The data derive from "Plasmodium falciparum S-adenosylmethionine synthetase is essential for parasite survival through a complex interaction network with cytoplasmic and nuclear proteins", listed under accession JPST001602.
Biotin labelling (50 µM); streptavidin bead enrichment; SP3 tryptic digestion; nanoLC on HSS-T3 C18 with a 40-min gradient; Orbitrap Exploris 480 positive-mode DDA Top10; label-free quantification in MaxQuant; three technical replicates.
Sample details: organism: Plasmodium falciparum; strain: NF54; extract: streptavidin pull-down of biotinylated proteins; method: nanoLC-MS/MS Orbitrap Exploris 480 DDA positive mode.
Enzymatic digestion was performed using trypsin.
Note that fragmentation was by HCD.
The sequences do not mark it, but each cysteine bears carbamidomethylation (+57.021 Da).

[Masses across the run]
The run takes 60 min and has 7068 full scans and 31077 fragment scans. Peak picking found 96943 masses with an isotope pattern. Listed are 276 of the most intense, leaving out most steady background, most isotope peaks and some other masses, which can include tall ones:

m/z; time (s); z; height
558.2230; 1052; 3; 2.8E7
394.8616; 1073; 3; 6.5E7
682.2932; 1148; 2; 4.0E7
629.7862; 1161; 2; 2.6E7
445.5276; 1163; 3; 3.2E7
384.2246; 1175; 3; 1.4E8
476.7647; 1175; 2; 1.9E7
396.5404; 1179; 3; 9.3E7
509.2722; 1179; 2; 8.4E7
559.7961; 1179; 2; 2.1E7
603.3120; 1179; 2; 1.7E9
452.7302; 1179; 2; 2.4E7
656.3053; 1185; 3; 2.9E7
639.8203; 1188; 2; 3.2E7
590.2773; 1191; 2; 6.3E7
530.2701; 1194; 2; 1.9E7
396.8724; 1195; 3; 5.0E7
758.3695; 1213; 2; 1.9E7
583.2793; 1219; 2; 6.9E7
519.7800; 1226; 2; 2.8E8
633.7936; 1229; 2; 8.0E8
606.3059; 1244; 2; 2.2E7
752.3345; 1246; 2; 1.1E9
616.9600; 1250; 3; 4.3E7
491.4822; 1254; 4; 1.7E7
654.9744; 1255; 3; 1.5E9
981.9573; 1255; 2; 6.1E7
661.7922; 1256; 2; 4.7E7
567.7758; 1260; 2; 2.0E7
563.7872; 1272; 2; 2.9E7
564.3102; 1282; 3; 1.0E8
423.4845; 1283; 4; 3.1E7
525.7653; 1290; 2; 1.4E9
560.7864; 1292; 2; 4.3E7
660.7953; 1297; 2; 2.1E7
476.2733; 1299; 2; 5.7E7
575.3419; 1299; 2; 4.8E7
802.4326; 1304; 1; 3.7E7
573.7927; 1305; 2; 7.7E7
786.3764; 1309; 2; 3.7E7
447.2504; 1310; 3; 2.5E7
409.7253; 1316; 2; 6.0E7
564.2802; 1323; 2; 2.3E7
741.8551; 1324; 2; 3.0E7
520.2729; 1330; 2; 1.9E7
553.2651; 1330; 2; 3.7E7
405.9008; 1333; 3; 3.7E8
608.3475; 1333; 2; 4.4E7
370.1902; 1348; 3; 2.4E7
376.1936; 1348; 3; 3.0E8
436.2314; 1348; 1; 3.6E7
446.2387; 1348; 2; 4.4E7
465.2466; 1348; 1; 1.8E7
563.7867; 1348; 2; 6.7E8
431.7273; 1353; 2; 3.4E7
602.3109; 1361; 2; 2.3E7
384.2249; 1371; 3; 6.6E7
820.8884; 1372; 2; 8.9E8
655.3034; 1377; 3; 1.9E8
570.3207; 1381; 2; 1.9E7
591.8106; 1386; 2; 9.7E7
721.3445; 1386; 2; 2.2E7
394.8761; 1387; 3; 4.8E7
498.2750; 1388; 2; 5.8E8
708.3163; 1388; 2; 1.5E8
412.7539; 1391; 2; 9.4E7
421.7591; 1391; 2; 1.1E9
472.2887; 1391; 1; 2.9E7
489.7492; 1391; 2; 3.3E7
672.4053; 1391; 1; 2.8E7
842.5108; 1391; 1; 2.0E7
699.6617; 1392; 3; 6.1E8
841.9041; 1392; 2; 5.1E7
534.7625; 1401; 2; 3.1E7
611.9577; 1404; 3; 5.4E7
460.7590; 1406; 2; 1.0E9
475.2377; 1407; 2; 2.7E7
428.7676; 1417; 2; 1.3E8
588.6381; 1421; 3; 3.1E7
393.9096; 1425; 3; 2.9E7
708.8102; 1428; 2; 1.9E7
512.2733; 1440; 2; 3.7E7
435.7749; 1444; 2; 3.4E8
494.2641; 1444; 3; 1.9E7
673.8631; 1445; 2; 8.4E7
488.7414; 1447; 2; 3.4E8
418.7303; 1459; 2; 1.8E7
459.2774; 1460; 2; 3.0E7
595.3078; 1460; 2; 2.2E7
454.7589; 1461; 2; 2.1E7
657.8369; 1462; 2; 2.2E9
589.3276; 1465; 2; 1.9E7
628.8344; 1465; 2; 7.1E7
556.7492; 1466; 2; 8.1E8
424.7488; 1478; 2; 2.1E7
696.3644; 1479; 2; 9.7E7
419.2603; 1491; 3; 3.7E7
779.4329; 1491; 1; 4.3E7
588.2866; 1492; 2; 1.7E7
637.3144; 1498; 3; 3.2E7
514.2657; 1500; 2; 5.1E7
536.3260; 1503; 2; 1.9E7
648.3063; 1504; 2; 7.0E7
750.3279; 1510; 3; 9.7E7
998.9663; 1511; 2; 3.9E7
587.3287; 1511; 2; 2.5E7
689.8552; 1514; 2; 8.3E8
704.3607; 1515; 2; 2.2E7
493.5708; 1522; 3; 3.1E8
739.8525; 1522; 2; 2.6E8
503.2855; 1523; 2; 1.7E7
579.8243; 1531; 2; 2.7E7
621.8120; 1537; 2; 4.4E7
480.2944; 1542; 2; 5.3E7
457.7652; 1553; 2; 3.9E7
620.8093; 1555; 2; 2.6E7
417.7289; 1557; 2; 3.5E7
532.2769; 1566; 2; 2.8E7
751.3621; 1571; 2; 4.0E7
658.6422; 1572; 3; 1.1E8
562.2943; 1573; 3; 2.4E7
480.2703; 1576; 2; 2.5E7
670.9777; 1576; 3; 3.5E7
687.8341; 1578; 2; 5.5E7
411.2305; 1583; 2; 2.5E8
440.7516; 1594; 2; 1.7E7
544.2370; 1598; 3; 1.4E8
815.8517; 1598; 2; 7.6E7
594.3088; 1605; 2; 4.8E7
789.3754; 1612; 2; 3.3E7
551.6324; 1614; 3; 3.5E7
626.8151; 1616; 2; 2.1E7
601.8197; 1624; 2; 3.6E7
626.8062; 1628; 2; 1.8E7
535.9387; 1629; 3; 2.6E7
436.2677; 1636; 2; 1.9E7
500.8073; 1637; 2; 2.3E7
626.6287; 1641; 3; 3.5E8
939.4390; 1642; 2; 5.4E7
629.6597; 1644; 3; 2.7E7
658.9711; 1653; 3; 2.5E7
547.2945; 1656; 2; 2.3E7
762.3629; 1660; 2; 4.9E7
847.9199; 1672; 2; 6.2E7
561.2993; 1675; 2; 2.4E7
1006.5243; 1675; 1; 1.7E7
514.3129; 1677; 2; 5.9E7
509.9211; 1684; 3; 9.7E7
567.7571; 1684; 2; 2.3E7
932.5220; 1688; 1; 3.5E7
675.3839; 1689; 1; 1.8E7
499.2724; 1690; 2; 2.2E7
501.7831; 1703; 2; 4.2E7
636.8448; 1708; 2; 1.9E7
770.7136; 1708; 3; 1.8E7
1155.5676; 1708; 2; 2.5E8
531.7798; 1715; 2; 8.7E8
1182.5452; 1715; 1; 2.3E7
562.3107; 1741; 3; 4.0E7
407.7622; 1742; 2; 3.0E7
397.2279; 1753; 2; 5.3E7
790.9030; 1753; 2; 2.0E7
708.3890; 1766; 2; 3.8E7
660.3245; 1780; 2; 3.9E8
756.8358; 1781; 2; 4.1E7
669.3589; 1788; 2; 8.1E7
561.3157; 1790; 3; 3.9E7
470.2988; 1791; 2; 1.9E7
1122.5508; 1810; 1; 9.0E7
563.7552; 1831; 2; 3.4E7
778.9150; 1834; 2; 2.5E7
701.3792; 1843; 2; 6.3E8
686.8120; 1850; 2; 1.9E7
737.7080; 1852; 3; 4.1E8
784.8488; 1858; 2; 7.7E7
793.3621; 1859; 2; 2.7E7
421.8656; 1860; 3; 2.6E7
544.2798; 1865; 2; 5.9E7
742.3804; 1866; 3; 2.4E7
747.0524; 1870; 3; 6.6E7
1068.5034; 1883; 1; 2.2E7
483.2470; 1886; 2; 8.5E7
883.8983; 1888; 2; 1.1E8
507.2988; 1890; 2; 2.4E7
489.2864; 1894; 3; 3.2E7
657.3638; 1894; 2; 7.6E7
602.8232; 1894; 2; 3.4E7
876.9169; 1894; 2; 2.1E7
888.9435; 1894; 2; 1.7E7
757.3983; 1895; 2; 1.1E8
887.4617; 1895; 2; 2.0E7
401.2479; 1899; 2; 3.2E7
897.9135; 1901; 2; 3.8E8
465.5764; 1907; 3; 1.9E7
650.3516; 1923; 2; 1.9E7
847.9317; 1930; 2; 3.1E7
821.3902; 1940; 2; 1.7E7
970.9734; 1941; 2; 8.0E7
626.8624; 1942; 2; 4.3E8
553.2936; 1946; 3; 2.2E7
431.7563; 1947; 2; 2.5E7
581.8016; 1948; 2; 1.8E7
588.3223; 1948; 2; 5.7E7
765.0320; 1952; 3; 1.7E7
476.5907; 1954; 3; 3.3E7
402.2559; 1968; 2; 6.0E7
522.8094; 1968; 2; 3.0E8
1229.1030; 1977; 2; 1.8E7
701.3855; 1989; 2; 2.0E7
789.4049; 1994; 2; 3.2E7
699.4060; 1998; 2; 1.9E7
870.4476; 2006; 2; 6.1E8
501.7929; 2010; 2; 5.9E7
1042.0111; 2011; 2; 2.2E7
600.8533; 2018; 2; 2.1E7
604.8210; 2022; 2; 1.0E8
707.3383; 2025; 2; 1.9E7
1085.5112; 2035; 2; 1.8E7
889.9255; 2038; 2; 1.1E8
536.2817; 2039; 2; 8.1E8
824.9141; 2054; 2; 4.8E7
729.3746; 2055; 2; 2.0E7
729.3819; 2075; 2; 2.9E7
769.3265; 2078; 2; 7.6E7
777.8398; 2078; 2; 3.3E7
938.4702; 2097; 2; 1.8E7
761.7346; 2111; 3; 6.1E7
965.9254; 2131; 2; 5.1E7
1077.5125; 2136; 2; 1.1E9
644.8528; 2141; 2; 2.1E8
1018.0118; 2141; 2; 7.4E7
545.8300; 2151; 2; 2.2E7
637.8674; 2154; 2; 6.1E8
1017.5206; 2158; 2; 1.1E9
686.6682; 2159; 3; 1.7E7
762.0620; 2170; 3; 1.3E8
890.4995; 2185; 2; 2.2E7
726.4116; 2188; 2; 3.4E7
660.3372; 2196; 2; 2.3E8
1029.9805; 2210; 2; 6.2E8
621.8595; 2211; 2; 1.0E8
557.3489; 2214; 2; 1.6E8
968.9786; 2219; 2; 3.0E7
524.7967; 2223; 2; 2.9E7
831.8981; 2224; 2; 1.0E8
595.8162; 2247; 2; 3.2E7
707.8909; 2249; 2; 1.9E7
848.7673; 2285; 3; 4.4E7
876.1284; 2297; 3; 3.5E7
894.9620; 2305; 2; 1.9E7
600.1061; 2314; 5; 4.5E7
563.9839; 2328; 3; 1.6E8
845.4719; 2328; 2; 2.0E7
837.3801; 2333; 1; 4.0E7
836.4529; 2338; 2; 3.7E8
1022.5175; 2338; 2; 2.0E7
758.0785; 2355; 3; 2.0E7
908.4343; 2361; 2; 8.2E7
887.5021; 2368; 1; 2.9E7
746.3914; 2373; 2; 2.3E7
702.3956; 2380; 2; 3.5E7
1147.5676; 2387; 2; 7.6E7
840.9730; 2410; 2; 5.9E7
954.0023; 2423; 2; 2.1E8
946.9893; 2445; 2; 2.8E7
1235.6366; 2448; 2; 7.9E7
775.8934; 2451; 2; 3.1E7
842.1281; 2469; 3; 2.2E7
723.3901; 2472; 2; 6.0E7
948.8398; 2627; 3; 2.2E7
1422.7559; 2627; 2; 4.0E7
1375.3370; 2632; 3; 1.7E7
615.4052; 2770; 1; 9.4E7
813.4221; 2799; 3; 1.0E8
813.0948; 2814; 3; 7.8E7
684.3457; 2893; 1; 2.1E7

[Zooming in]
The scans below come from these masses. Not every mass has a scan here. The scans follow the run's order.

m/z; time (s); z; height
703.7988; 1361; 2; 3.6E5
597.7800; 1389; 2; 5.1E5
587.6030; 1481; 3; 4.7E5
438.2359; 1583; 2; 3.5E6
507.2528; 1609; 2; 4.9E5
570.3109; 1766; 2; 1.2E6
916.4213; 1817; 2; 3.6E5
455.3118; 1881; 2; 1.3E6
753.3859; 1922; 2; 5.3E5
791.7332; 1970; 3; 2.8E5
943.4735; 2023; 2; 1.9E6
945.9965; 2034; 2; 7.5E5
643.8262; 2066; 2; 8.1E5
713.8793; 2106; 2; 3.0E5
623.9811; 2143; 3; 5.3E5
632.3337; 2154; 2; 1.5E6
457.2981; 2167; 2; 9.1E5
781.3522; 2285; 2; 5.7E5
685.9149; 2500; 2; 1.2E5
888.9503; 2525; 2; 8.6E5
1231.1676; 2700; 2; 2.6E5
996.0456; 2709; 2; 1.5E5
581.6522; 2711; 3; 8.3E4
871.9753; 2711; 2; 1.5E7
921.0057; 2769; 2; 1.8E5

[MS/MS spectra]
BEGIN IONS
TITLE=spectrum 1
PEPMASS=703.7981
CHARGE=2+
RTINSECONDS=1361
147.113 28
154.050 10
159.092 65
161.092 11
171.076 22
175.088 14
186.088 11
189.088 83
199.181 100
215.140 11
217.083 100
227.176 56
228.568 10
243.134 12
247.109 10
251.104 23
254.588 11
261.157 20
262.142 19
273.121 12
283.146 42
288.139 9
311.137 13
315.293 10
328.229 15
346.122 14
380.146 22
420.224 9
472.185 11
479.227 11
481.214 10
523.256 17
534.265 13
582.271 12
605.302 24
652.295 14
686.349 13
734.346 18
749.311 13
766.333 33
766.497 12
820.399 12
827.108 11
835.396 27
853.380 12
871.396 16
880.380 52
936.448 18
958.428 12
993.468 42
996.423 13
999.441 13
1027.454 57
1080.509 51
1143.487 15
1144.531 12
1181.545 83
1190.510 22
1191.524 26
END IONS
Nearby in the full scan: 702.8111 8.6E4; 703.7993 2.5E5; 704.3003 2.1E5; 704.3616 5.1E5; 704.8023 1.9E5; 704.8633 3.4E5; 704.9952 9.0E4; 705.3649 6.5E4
Rank 1: SEYFNNENFDK [confident]
Fragment annotation:
- b2+, 217.08
- a2+, 189.09
- y8+, 1027.45
- y7+, 880.38
- y6+, 766.33
- y1+, 147.11
- y9+ M+1, 1191.52
- b3+, 380.15
- y9+, 1190.51
- y2+, 262.14
- y4+, 523.26
- y5+, 652.30
- y6-NH3+, 749.31

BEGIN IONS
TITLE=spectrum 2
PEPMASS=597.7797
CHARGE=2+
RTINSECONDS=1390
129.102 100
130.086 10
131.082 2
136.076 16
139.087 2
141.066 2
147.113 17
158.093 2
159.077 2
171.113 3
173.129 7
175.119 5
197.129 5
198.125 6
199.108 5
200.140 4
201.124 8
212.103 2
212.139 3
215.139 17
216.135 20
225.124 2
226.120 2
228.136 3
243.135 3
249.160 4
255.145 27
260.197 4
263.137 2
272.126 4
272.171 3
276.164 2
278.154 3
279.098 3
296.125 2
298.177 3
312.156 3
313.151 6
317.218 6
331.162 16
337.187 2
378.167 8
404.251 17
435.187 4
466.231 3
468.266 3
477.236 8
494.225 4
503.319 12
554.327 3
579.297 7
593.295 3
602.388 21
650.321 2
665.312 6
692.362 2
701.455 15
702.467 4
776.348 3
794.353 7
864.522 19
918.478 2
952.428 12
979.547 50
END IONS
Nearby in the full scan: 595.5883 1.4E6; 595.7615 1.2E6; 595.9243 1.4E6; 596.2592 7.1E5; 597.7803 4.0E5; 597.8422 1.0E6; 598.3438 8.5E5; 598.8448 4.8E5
Rank 1: ELSAENCLMK [probable]
Fragment annotation:
- y1-H2O+, 129.10
- a2+, 215.14
- y1+, 147.11
- y8+, 952.43
- y1-NH3+, 130.09
- y6+, 794.35
- y5+, 665.31
- b2+, 243.14
- b3-H2O+, 312.16
- y2+, 278.15
- y6-H2O+, 776.35
- b2-H2O+, 225.12
Another precursor seems to contribute: SKDYVVVSGLK, 2+, precursor 597.84. Ions: b2+ 216.14, y2+ 260.20, y3+ 317.22, b3+ 331.16, y4+ 404.25, b4+ 494.23, y5+ 503.32, b5+ 593.30, y6+ 602.39, b6+ 692.36, y7+ 701.46, y8+ 864.52, y9+ 979.55

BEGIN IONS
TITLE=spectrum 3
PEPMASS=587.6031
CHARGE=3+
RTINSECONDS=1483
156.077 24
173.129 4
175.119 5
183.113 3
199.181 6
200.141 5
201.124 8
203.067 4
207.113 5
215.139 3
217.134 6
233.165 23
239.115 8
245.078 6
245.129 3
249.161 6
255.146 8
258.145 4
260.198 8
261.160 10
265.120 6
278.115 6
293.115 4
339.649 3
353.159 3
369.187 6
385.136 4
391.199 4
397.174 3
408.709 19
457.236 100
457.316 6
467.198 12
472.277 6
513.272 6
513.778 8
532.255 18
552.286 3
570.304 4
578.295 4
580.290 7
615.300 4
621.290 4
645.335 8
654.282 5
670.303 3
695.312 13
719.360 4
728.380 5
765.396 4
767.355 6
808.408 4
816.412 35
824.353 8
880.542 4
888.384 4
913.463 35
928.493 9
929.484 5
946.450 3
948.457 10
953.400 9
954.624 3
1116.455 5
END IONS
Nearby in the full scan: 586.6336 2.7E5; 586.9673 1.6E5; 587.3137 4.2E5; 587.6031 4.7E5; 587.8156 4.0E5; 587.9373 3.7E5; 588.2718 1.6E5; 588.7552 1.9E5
Rank 1: HTNNLDEEYIYNVH [confident]
Fragment annotation:
- y1+, 156.08
- y4+, 532.26
- b6+, 695.31
- b4+, 467.20
- b8+, 953.40
- b7+, 824.35
- y2+, 255.15
- y5+, 645.34
- b2+, 239.12
- b5+, 580.29
- y3+, 369.19
- b9+, 1116.46
- internal IYN, 391.20
- y6+, 808.41
- b3+, 353.16
- b6-NH3++, 339.65

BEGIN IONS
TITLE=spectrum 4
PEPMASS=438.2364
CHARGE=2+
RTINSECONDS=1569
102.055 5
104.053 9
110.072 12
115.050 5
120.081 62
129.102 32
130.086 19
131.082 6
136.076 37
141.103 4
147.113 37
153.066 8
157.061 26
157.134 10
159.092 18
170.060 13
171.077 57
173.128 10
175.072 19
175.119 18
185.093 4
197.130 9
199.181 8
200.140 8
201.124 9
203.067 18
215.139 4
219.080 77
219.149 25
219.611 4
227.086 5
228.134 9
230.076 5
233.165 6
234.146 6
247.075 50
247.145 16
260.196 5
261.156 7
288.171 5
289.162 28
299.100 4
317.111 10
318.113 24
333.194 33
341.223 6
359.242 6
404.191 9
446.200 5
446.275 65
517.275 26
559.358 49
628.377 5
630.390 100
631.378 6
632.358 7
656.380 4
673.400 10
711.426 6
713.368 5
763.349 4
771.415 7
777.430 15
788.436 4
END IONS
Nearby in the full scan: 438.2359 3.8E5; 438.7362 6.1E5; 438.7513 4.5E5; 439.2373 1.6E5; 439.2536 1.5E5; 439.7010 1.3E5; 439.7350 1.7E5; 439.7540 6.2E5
Rank 1: SDNLIWK [confident]
Fragment annotation:
- y3+, 446.28
- y4+, 559.36
- y1+, 147.11
- y2+, 333.19
- y1-H2O+, 129.10
- y1-NH3+, 130.09
- a2+, 175.07
- imm(W), 159.09
- b2+, 203.07
- y5+, 673.40
- b3+, 317.11
- y6-NH3+, 771.42
- b3-H2O+, 299.10
- y5-NH3+, 656.38
- y6+, 788.44

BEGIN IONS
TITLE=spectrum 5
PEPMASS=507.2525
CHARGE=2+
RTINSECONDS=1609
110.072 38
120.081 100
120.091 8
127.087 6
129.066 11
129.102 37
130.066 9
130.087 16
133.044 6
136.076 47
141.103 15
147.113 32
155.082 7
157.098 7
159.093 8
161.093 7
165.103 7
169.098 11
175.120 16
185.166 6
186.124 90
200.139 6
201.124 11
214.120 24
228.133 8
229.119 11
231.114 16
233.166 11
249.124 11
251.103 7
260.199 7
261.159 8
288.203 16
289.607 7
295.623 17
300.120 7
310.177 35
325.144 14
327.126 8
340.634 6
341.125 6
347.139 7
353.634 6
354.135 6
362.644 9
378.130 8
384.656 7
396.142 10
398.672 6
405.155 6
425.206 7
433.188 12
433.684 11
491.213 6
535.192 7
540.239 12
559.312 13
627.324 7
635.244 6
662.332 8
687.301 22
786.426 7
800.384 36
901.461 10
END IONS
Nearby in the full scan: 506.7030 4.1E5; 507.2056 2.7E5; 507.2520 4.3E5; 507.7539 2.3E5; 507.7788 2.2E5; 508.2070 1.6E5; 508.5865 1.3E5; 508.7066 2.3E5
Rank 1: NVLFDDYK [confident]
Fragment annotation:
- imm(F), 120.08
- a2+, 186.12
- imm(Y), 136.08
- y1-H2O+, 129.10
- y6+, 800.38
- y2+, 310.18
- y1+, 147.11
- b2+, 214.12
- y5+, 687.30
- y1-NH3+, 130.09
- y4+, 540.24
- internal LF-CO, 233.17
- internal FDD, 378.13
- internal LF, 261.16
- y3+, 425.21
- internal LFDD, 491.21

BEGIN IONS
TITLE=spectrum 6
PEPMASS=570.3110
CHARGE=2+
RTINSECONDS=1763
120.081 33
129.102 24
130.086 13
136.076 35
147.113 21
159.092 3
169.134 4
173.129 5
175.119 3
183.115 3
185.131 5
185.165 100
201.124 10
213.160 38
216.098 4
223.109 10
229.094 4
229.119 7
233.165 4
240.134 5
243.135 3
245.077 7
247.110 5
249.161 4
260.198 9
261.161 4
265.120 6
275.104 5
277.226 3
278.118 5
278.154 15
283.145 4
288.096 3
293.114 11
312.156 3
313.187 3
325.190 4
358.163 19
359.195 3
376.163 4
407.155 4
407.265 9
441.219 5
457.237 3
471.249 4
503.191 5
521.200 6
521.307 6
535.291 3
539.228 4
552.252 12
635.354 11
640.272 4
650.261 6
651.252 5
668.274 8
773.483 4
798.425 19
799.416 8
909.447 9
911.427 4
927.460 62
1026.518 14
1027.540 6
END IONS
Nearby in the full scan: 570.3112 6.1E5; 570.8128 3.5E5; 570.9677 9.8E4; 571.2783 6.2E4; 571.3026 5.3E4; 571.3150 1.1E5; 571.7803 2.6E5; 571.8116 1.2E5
Rank 1: LVEYNNFLK [confident]
Fragment annotation:
- a2+, 185.17
- y7+, 927.46
- b2+, 213.16
- imm(Y), 136.08
- imm(F), 120.08
- y1-H2O+, 129.10
- y1+, 147.11
- y6+, 798.43
- y8+, 1026.52
- y1-NH3+, 130.09
- y5+, 635.35
- internal EY, 293.11
- internal VE-CO, 201.12
- y7-H2O+, 909.45
- y2+, 260.20
- y3+, 407.27
- internal VE, 229.12
- internal EY-CO, 265.12
- y4+, 521.31
- internal EYNN, 521.20
- internal EY-H2O, 275.10
- internal NN, 229.09
- internal EYN, 407.16
- internal YNNF, 539.23
- y4++, 261.16
- internal NNF, 376.16

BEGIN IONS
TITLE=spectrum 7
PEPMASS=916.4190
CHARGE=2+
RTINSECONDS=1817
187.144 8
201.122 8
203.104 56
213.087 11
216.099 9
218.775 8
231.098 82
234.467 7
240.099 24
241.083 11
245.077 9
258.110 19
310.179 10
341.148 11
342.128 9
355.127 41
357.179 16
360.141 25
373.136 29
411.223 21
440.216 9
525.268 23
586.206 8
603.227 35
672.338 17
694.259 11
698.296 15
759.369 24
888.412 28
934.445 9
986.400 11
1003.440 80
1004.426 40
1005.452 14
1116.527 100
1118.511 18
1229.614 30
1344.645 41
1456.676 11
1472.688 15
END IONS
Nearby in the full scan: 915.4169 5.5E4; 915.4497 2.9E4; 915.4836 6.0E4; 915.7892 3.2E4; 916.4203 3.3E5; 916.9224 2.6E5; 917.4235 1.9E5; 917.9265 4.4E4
Rank 1: TEEQDIIDESFNTYK [confident]
Fragment annotation:
- y9+, 1116.53
- b2+, 231.10
- y8+, 1003.44
- a2+, 203.10
- y11+, 1344.65
- internal EQD-H2O, 355.13
- b5+, 603.23
- y10+, 1229.61
- internal EQD, 373.14
- y7+, 888.41
- b3+, 360.14
- internal EQ-H2O, 240.10
- y6+, 759.37
- y4+, 525.27
- y3+, 411.22
- internal EQ, 258.11
- y5+, 672.34
- internal QDI, 357.18
- y12+, 1472.69
- b6-H2O+, 698.30
- b2-H2O+, 213.09
- y2+, 310.18
- b3-H2O+, 342.13
- internal NT, 216.10
- internal DE, 245.08
- b5-NH3+, 586.21

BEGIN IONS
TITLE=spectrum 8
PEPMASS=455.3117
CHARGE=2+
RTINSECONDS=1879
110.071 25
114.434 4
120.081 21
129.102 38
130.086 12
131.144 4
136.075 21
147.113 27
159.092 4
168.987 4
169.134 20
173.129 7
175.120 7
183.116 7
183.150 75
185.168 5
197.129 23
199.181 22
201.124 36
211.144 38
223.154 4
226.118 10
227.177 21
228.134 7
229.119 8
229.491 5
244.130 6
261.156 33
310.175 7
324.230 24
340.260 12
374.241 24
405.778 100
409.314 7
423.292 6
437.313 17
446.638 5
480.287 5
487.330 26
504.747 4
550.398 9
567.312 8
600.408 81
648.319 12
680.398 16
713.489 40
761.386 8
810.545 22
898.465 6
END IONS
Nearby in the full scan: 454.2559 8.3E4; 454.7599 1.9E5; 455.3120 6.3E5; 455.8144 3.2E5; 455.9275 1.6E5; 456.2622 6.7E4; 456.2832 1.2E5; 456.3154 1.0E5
Rank 1: VPILIINK [confident]
Fragment annotation:
- y7++, 405.78
- y5+, 600.41
- internal PI-CO, 183.15
- y6+, 713.49
- y1-H2O+, 129.10
- internal PI, 211.14
- y2+, 261.16
- y1+, 147.11
- y4+, 487.33
- internal PIL, 324.23
- y3+, 374.24
- b2+, 197.13
- y7+, 810.55
- internal IL-CO, 199.18
- internal IL, 227.18
- a2+, 169.13
- internal PILI, 437.31
- internal ILI, 340.26
- y1-NH3+, 130.09
- internal PILII, 550.40
- internal IN, 228.13
- b4+, 423.29
- y2-NH3+, 244.13

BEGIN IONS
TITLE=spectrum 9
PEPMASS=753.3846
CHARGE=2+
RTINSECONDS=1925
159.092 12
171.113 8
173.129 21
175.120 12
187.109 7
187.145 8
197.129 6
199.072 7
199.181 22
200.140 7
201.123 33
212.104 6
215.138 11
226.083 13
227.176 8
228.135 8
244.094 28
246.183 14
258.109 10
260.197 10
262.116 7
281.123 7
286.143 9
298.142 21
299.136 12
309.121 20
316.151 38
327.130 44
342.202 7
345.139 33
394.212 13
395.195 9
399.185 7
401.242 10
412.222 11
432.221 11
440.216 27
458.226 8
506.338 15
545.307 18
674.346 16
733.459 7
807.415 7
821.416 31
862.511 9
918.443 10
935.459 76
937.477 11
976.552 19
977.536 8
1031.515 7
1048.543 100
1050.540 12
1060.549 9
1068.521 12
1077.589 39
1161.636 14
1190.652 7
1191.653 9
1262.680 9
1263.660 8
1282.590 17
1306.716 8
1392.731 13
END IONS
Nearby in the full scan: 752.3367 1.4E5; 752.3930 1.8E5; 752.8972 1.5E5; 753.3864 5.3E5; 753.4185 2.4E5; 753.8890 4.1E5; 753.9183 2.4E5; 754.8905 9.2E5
Rank 1: ENTIINFEIQER [confident]
Fragment annotation:
- y8+, 1048.54
- y7+, 935.46
- b3-H2O+, 327.13
- b3+, 345.14
- y6+, 821.42
- b2+, 244.09
- b4-H2O+, 440.22
- internal II-CO, 199.18
- y4+, 545.31
- y5+, 674.35
- y9+, 1161.64
- b2-H2O+, 226.08
- y1+, 175.12
- y3+, 432.22
- internal TI, 215.14
- y7-NH3+, 918.44
- internal QE, 258.11
- y10+, 1262.68
- internal II, 227.18
- b4+, 458.23
- internal IN, 228.14
- internal TI-CO, 187.15
- y8-NH3+, 1031.52
- internal IN-CO, 200.14
- internal TI-H2O, 197.13
Another precursor seems to contribute: ISDITNEQVFLVK, 2+, precursor 753.42. Ions: b2+ 201.12, y2+ 246.18, b3+ 316.15, y4+ 506.34, y6+ 733.46, y7+ 862.51, y8+ 976.55, y9+ 1077.59, y12+ 1392.73

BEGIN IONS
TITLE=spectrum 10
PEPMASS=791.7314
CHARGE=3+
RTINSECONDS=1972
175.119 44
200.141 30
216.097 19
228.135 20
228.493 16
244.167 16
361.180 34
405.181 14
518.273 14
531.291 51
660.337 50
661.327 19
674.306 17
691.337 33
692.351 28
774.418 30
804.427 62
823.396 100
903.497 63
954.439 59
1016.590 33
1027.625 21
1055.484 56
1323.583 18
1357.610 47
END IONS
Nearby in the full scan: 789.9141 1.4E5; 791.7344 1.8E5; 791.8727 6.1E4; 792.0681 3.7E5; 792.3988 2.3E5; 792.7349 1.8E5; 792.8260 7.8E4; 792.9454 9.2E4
Rank 1: KDLYGNIVLSGGTTMYEGIGER [confident]
Fragment annotation:
- y7+, 823.40
- b8+, 903.50
- b7+, 804.43
- y8+, 954.44
- y9+, 1055.48
- y5+, 531.29
- y6+, 660.34
- y13+, 1357.61
- y1+, 175.12
- y3+, 361.18
- b9+, 1016.59
- b6+, 691.34
- internal NI-CO, 200.14
- internal NI, 228.14
- internal GGT, 216.10

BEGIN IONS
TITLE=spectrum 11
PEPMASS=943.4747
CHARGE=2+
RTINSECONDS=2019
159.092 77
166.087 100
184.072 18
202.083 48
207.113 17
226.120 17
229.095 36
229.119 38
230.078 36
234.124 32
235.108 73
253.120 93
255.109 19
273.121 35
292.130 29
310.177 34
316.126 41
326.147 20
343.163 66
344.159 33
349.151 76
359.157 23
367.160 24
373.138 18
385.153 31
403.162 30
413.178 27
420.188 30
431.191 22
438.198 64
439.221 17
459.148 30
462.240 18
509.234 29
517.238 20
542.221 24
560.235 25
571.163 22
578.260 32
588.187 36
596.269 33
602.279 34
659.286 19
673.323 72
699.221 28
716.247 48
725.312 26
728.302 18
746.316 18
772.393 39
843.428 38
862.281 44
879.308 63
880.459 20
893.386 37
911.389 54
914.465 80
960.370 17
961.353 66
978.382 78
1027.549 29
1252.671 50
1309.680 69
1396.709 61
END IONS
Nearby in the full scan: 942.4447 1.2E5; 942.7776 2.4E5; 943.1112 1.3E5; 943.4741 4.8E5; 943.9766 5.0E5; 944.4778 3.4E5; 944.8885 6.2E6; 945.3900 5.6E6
Rank 1: LDNFSGPQIAAVAYEYK [confident]
Fragment annotation:
- y8+, 914.47
- internal NFS, 349.15
- y5+, 673.32
- y12+, 1309.68
- b3+, 343.16
- y13+, 1396.71
- y11+, 1252.67
- y6+, 772.39
- b2+, 229.12
- y7+, 843.43
- y4+, 602.28
- y2+, 310.18
- internal FSG, 292.13
- y9+, 1027.55
- b5-NH3+, 560.24
- y3+, 439.22

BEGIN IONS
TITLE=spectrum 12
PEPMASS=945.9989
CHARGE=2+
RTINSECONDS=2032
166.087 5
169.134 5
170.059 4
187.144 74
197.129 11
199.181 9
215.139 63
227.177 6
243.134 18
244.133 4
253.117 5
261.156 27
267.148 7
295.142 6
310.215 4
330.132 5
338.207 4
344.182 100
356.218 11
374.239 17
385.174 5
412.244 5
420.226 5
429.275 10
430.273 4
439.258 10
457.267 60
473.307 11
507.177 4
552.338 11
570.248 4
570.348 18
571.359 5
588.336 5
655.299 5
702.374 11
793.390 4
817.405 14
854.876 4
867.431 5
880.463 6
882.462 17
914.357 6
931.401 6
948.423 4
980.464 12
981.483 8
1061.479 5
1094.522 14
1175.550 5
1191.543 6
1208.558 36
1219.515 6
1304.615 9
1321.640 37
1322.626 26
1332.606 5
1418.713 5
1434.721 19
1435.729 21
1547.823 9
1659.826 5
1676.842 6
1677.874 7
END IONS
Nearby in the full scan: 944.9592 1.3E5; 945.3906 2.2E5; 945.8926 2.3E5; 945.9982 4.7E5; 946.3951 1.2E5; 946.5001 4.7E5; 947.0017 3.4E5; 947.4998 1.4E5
Rank 1: TIEIIINNYDNDVINK [confident]
Fragment annotation:
- b3+, 344.18
- a2+, 187.14
- b2+, 215.14
- b4+, 457.27
- y11+, 1321.64
- y10+, 1208.56
- y2+, 261.16
- y12+ M+1, 1435.73
- y12+, 1434.72
- b5+, 570.35
- internal IE, 243.13
- y3+, 374.24
- y9+, 1094.52
- y7+, 817.41
- y8+, 980.46
- internal IEI, 356.22
- y6+, 702.37
- y4+, 473.31
- b5-H2O+, 552.34
- b2-H2O+, 197.13
- b4-H2O+, 439.26
- y11-NH3+, 1304.62
- y13+, 1547.82
- internal II-CO, 199.18
- internal II, 227.18
- y14+, 1676.84
- y10-NH3+, 1191.54
- y5+, 588.34
- y14-NH3+, 1659.83
- internal IEI-H2O, 338.21
- y2-NH3+, 244.13

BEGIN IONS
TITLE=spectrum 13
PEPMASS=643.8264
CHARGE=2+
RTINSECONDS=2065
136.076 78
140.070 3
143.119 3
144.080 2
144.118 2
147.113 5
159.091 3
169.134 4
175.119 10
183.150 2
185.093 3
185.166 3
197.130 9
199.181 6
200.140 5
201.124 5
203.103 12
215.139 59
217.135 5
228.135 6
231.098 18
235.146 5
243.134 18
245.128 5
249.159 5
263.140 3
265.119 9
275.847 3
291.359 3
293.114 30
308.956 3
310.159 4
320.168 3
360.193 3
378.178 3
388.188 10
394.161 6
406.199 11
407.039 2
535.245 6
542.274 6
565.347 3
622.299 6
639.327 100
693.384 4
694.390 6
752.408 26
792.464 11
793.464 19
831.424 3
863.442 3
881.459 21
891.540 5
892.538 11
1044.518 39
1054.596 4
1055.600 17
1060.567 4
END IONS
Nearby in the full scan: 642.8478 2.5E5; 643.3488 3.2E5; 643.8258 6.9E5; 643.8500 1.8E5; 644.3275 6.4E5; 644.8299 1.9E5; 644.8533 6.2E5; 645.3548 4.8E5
Rank 1: EIYELPFYGR [confident]
Fragment annotation:
- y5+, 639.33
- imm(Y), 136.08
- a2+, 215.14
- y8+, 1044.52
- internal YE, 293.11
- y6+, 752.41
- y7+, 881.46
- b2+, 243.13
- b3+, 406.20
- b3-H2O+, 388.19
- y1+, 175.12
- internal YE-CO, 265.12
- b4+, 535.25
- y4+, 542.27
- y5-NH3+, 622.30
- internal PF-CO, 217.14
- internal PF, 245.13
- y5++, 320.17
- y7-H2O+, 863.44
- y3-NH3+, 378.18

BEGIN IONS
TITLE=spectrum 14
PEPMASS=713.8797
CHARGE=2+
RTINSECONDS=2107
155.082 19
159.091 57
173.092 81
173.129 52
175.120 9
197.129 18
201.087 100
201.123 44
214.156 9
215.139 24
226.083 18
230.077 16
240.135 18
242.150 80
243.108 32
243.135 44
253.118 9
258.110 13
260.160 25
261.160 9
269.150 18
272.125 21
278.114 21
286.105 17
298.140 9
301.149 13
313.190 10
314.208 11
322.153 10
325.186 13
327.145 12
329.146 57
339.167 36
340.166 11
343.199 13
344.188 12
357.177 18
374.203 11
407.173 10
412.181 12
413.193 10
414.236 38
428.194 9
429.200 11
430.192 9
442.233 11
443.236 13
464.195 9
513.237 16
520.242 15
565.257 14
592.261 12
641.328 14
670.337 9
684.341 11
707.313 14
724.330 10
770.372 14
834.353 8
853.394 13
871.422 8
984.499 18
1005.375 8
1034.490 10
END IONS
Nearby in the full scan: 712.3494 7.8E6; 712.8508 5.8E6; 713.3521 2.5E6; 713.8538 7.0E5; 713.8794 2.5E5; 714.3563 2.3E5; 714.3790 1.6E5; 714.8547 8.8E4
Rank 1: SIIETIEKPYSF [probable]
Fragment annotation:
- a2+, 173.13
- b2+, 201.12
- y8+, 984.50
- y4+, 513.24
- y6+, 770.37
- y5+, 641.33
- b3+, 314.21
- y7++, 442.23
- y2+, 253.12

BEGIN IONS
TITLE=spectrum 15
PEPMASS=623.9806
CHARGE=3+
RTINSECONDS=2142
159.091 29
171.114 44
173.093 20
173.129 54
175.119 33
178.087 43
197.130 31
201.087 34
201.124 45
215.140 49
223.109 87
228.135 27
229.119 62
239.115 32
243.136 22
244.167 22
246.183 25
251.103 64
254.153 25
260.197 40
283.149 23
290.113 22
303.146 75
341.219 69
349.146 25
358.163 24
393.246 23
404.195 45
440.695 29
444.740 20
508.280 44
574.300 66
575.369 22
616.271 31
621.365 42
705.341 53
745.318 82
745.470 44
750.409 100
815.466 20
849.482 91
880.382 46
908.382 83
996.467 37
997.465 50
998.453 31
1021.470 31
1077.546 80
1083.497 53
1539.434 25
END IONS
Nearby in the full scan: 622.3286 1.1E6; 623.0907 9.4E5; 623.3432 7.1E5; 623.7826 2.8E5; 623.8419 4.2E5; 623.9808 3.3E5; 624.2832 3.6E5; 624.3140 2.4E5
Rank 1: YLHSDEYLVEIDFVK [confident]
Fragment annotation:
- y6+, 750.41
- y7+, 849.48
- b7+, 908.38
- b6+, 745.32
- y4+, 508.28
- y5+, 621.37
- b5+, 616.27
- y3++, 197.13
- b8+, 1021.47
- y2+, 246.18
- internal EID, 358.16
- y3+, 393.25

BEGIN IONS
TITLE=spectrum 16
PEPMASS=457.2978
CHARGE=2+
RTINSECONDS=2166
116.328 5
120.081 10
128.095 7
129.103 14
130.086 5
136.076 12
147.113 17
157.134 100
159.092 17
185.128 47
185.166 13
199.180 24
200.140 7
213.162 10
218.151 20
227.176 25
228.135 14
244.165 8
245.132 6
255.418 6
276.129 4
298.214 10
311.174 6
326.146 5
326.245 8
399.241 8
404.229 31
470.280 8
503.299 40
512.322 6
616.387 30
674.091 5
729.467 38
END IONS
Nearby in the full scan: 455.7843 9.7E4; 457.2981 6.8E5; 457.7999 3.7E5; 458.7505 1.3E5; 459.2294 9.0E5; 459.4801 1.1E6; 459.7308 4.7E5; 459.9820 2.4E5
Rank 1: ALLIVWAK [confident]
Fragment annotation:
- a2+, 157.13
- b2+, 185.13
- y4+, 503.30
- y6+, 729.47
- y3+, 404.23
- y5+, 616.39
- internal LL, 227.18
- internal LL-CO, 199.18
- y2+, 218.15
- imm(W), 159.09
- y1+, 147.11
- y1-H2O+, 129.10
- internal IV-CO, 185.17
- b3+, 298.21
- internal IV, 213.16
- internal LIV, 326.25
- internal IVW, 399.24
- internal IVWA, 470.28
- y2-H2O+, 200.14
- internal LIVW, 512.32
- y1-NH3+, 130.09

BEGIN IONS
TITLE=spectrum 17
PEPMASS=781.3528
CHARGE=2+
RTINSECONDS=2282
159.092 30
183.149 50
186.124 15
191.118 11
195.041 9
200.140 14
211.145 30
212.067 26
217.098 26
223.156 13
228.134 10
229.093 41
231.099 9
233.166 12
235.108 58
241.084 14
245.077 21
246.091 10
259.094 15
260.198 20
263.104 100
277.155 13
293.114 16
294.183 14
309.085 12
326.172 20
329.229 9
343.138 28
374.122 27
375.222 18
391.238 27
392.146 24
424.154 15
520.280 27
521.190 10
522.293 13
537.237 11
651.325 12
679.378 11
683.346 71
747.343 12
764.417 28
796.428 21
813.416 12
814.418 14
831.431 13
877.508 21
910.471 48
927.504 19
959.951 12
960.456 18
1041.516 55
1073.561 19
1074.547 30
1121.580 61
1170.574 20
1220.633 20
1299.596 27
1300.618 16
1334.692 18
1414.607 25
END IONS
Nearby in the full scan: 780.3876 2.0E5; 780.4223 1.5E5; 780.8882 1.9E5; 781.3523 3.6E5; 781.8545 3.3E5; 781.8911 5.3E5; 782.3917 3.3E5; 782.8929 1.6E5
Rank 1: FDEEMNIYEMLK [confident]
Fragment annotation:
- b2+, 263.10
- y5+, 683.35
- a2+, 235.11
- y8+, 1041.52
- y7+, 910.47
- y10+, 1299.60
- y4+, 520.28
- internal DEE, 374.12
- y3+, 391.24
- y11+, 1414.61
- b3+, 392.15
- y6+, 796.43
- y2+, 260.20
- y9+, 1170.57
- internal YEM, 424.15
- internal IYEM, 537.24
- b4+, 521.19
Another precursor seems to contribute: NNNVDEIIEFVEK, 2+, precursor 781.89. Ions: b2+ 229.09, b3+ 343.14, y3+ 375.22, y4+ 522.29, y6+ 764.42, y7+ 877.51, y9+ 1121.58, y11+ 1334.69

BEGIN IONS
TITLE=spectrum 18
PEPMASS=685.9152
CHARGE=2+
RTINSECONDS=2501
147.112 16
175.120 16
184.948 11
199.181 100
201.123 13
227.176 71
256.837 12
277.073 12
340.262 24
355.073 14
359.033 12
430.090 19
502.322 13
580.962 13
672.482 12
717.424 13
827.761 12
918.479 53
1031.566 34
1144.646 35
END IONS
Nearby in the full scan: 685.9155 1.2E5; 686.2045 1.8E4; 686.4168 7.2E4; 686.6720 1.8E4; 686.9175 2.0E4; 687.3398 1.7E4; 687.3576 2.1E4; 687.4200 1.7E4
Rank 1: ILLLSDVDLLEK [probable]
Fragment annotation:
- a2+, 199.18
- b2+, 227.18
- y8+, 918.48
- y10+, 1144.65
- y9+, 1031.57
- b3+, 340.26
- y1+, 147.11
- internal LS, 201.12
- y4+, 502.32

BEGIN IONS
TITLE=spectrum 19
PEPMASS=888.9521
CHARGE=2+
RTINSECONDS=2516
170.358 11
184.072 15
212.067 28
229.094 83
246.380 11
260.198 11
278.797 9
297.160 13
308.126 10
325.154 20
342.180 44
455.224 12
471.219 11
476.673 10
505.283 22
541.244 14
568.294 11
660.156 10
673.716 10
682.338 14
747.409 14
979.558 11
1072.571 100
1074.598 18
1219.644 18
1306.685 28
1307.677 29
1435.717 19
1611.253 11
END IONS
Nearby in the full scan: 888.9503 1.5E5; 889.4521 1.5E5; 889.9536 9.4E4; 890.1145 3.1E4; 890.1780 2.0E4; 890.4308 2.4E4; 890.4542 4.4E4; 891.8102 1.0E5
Rank 1: NNLESFPLDELNMLK [confident]
Fragment annotation:
- y9+, 1072.57
- b2+, 229.09
- b3+, 342.18
- y11+ M+1, 1307.68
- y11+, 1306.69
- b2-NH3+, 212.07
- y4+, 505.28
- b3-NH3+, 325.15
- y12+, 1435.72
- y10+, 1219.64
- y6+, 747.41
- b4+, 471.22
- y2+, 260.20

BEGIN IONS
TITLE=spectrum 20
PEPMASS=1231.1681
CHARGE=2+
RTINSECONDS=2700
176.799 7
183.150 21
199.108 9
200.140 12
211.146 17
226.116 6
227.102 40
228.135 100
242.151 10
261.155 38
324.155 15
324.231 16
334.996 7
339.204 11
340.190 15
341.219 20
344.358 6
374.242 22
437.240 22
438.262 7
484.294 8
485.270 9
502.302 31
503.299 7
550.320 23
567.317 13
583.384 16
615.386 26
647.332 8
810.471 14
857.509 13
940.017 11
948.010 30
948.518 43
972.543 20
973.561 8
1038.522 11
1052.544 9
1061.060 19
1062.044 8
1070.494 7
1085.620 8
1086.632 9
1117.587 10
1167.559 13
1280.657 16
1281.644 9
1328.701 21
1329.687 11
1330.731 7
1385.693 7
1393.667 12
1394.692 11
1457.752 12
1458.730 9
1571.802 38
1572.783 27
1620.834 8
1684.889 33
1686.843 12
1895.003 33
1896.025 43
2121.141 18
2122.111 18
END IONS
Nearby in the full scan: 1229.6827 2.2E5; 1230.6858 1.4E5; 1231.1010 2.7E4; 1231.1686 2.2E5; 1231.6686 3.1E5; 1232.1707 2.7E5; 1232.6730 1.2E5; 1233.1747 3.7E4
Rank 1: LNLPEPILNENEIDEIIQINK [confident]
Fragment annotation:
- b2+, 228.14
- y16++ M+1, 948.52
- internal PE, 227.10
- y2+, 261.16
- y13+, 1571.80
- y14+, 1684.89
- y16+, 1895.00
- y4+, 502.30
- y16++, 948.01
- y5+, 615.39
- internal LPEP, 437.24
- y3+, 374.24
- y11+, 1328.70
- internal LP-CO, 183.15
- b3+, 341.22
- y8+, 972.54
- y18++, 1061.06
- y18+, 2121.14
- internal LP, 211.15
- internal PIL, 324.23
- internal PEP, 324.16
- internal LPE, 340.19
- y7+, 857.51
- b5+, 567.32
- y12+, 1457.75
- a2+, 200.14
- internal IQ, 242.15
- y19++, 1117.59
- y4-NH3+, 485.27
- internal PE-CO, 199.11
- y18-NH3++, 1052.54
- y9+ M+1, 1086.63
- b6-NH3+, 647.33
- y9+, 1085.62

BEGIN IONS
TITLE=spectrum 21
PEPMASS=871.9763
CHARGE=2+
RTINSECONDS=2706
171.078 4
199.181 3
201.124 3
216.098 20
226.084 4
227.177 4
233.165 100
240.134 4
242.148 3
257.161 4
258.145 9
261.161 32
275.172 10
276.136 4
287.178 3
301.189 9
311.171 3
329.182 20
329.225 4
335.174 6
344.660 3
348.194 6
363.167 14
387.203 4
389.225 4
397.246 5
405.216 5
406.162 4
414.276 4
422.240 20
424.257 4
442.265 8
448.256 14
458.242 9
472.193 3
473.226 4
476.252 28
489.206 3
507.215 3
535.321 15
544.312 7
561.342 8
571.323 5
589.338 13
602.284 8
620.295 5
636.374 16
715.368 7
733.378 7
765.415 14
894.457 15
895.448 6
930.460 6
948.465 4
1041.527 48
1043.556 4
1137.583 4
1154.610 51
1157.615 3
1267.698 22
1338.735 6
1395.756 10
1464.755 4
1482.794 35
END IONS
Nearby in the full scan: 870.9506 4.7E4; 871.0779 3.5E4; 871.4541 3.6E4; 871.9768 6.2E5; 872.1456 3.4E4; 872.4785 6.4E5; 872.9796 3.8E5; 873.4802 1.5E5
Rank 1: FISGAILFEETLFQK [confident]
Fragment annotation:
- a2+, 233.17
- y9+, 1154.61
- y8+, 1041.53
- y13+, 1482.79
- b2+, 261.16
- b5+, 476.25
- y10+, 1267.70
- internal SGA, 216.10
- y3+, 422.24
- internal ISGA, 329.18
- y5+, 636.37
- y7+, 894.46
- y4+, 535.32
- a5+, 448.26
- y6+, 765.42
- b6+, 589.34
- y12+, 1395.76
- y2+, 275.17
- b5-H2O+, 458.24
- y2-NH3+, 258.15
- a6+, 561.34
- y13-NH3++, 733.38
- b3+, 348.19
- y11+, 1338.74
- b6-H2O+, 571.32
- b4+, 405.22
- internal FQ, 276.14
- b4-H2O+, 387.20
- internal FEE, 406.16
- y2-H2O+, 257.16
- internal EETL, 473.23
- internal IL, 227.18
- y9-NH3+, 1137.58
- internal IL-CO, 199.18
- internal IS, 201.12

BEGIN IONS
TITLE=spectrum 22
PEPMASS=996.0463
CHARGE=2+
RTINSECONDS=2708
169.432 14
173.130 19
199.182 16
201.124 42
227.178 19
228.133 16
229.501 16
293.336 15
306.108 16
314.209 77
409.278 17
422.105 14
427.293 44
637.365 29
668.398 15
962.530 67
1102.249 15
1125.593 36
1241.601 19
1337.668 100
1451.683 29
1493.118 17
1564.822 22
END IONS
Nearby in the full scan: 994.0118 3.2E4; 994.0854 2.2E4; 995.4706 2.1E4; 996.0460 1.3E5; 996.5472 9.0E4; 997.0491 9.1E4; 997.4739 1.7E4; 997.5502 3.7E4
Rank 1: TVILLNPDYPLDTFLEK [confident]
Fragment annotation:
- y11+, 1337.67
- b3+, 314.21
- y8+, 962.53
- b4+, 427.29
- b2+, 201.12
- y9+, 1125.59
- y5+, 637.37
- a2+, 173.13
- internal IL, 227.18
- b4-H2O+, 409.28
- internal LN, 228.13
- internal IL-CO, 199.18

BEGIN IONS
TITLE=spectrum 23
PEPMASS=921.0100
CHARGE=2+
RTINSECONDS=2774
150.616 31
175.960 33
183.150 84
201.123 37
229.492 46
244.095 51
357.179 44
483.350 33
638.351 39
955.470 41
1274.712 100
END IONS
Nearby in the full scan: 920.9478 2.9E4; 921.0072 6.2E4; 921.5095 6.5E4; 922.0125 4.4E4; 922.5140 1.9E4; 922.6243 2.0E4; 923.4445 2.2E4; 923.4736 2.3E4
Rank 1: ENLPIPLSDVQIFLDK [possible]
Fragment annotation:
- y11+, 1274.71
- b2+, 244.10
- b3+, 357.18

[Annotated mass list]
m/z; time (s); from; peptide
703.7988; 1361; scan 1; SEYFNNENFDK
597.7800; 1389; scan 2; ELSAENCLMK
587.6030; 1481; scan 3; HTNNLDEEYIYNVH
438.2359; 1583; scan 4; SDNLIWK
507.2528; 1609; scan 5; NVLFDDYK
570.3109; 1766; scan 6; LVEYNNFLK
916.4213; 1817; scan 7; TEEQDIIDESFNTYK
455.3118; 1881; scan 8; VPILIINK
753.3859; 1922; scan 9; ENTIINFEIQER
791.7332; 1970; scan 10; KDLYGNIVLSGGTTMYEGIGER
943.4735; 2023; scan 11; LDNFSGPQIAAVAYEYK
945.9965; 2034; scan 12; TIEIIINNYDNDVINK
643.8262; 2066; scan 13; EIYELPFYGR
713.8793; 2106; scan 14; SIIETIEKPYSF
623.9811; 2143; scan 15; YLHSDEYLVEIDFVK
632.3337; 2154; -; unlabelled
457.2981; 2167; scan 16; ALLIVWAK
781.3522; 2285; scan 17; FDEEMNIYEMLK
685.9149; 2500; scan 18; ILLLSDVDLLEK
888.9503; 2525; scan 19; NNLESFPLDELNMLK
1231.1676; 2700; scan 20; LNLPEPILNENEIDEIIQINK
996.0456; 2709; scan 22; TVILLNPDYPLDTFLEK
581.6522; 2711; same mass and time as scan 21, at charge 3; FISGAILFEETLFQK
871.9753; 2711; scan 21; FISGAILFEETLFQK
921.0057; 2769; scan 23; ENLPIPLSDVQIFLDK (uncertain)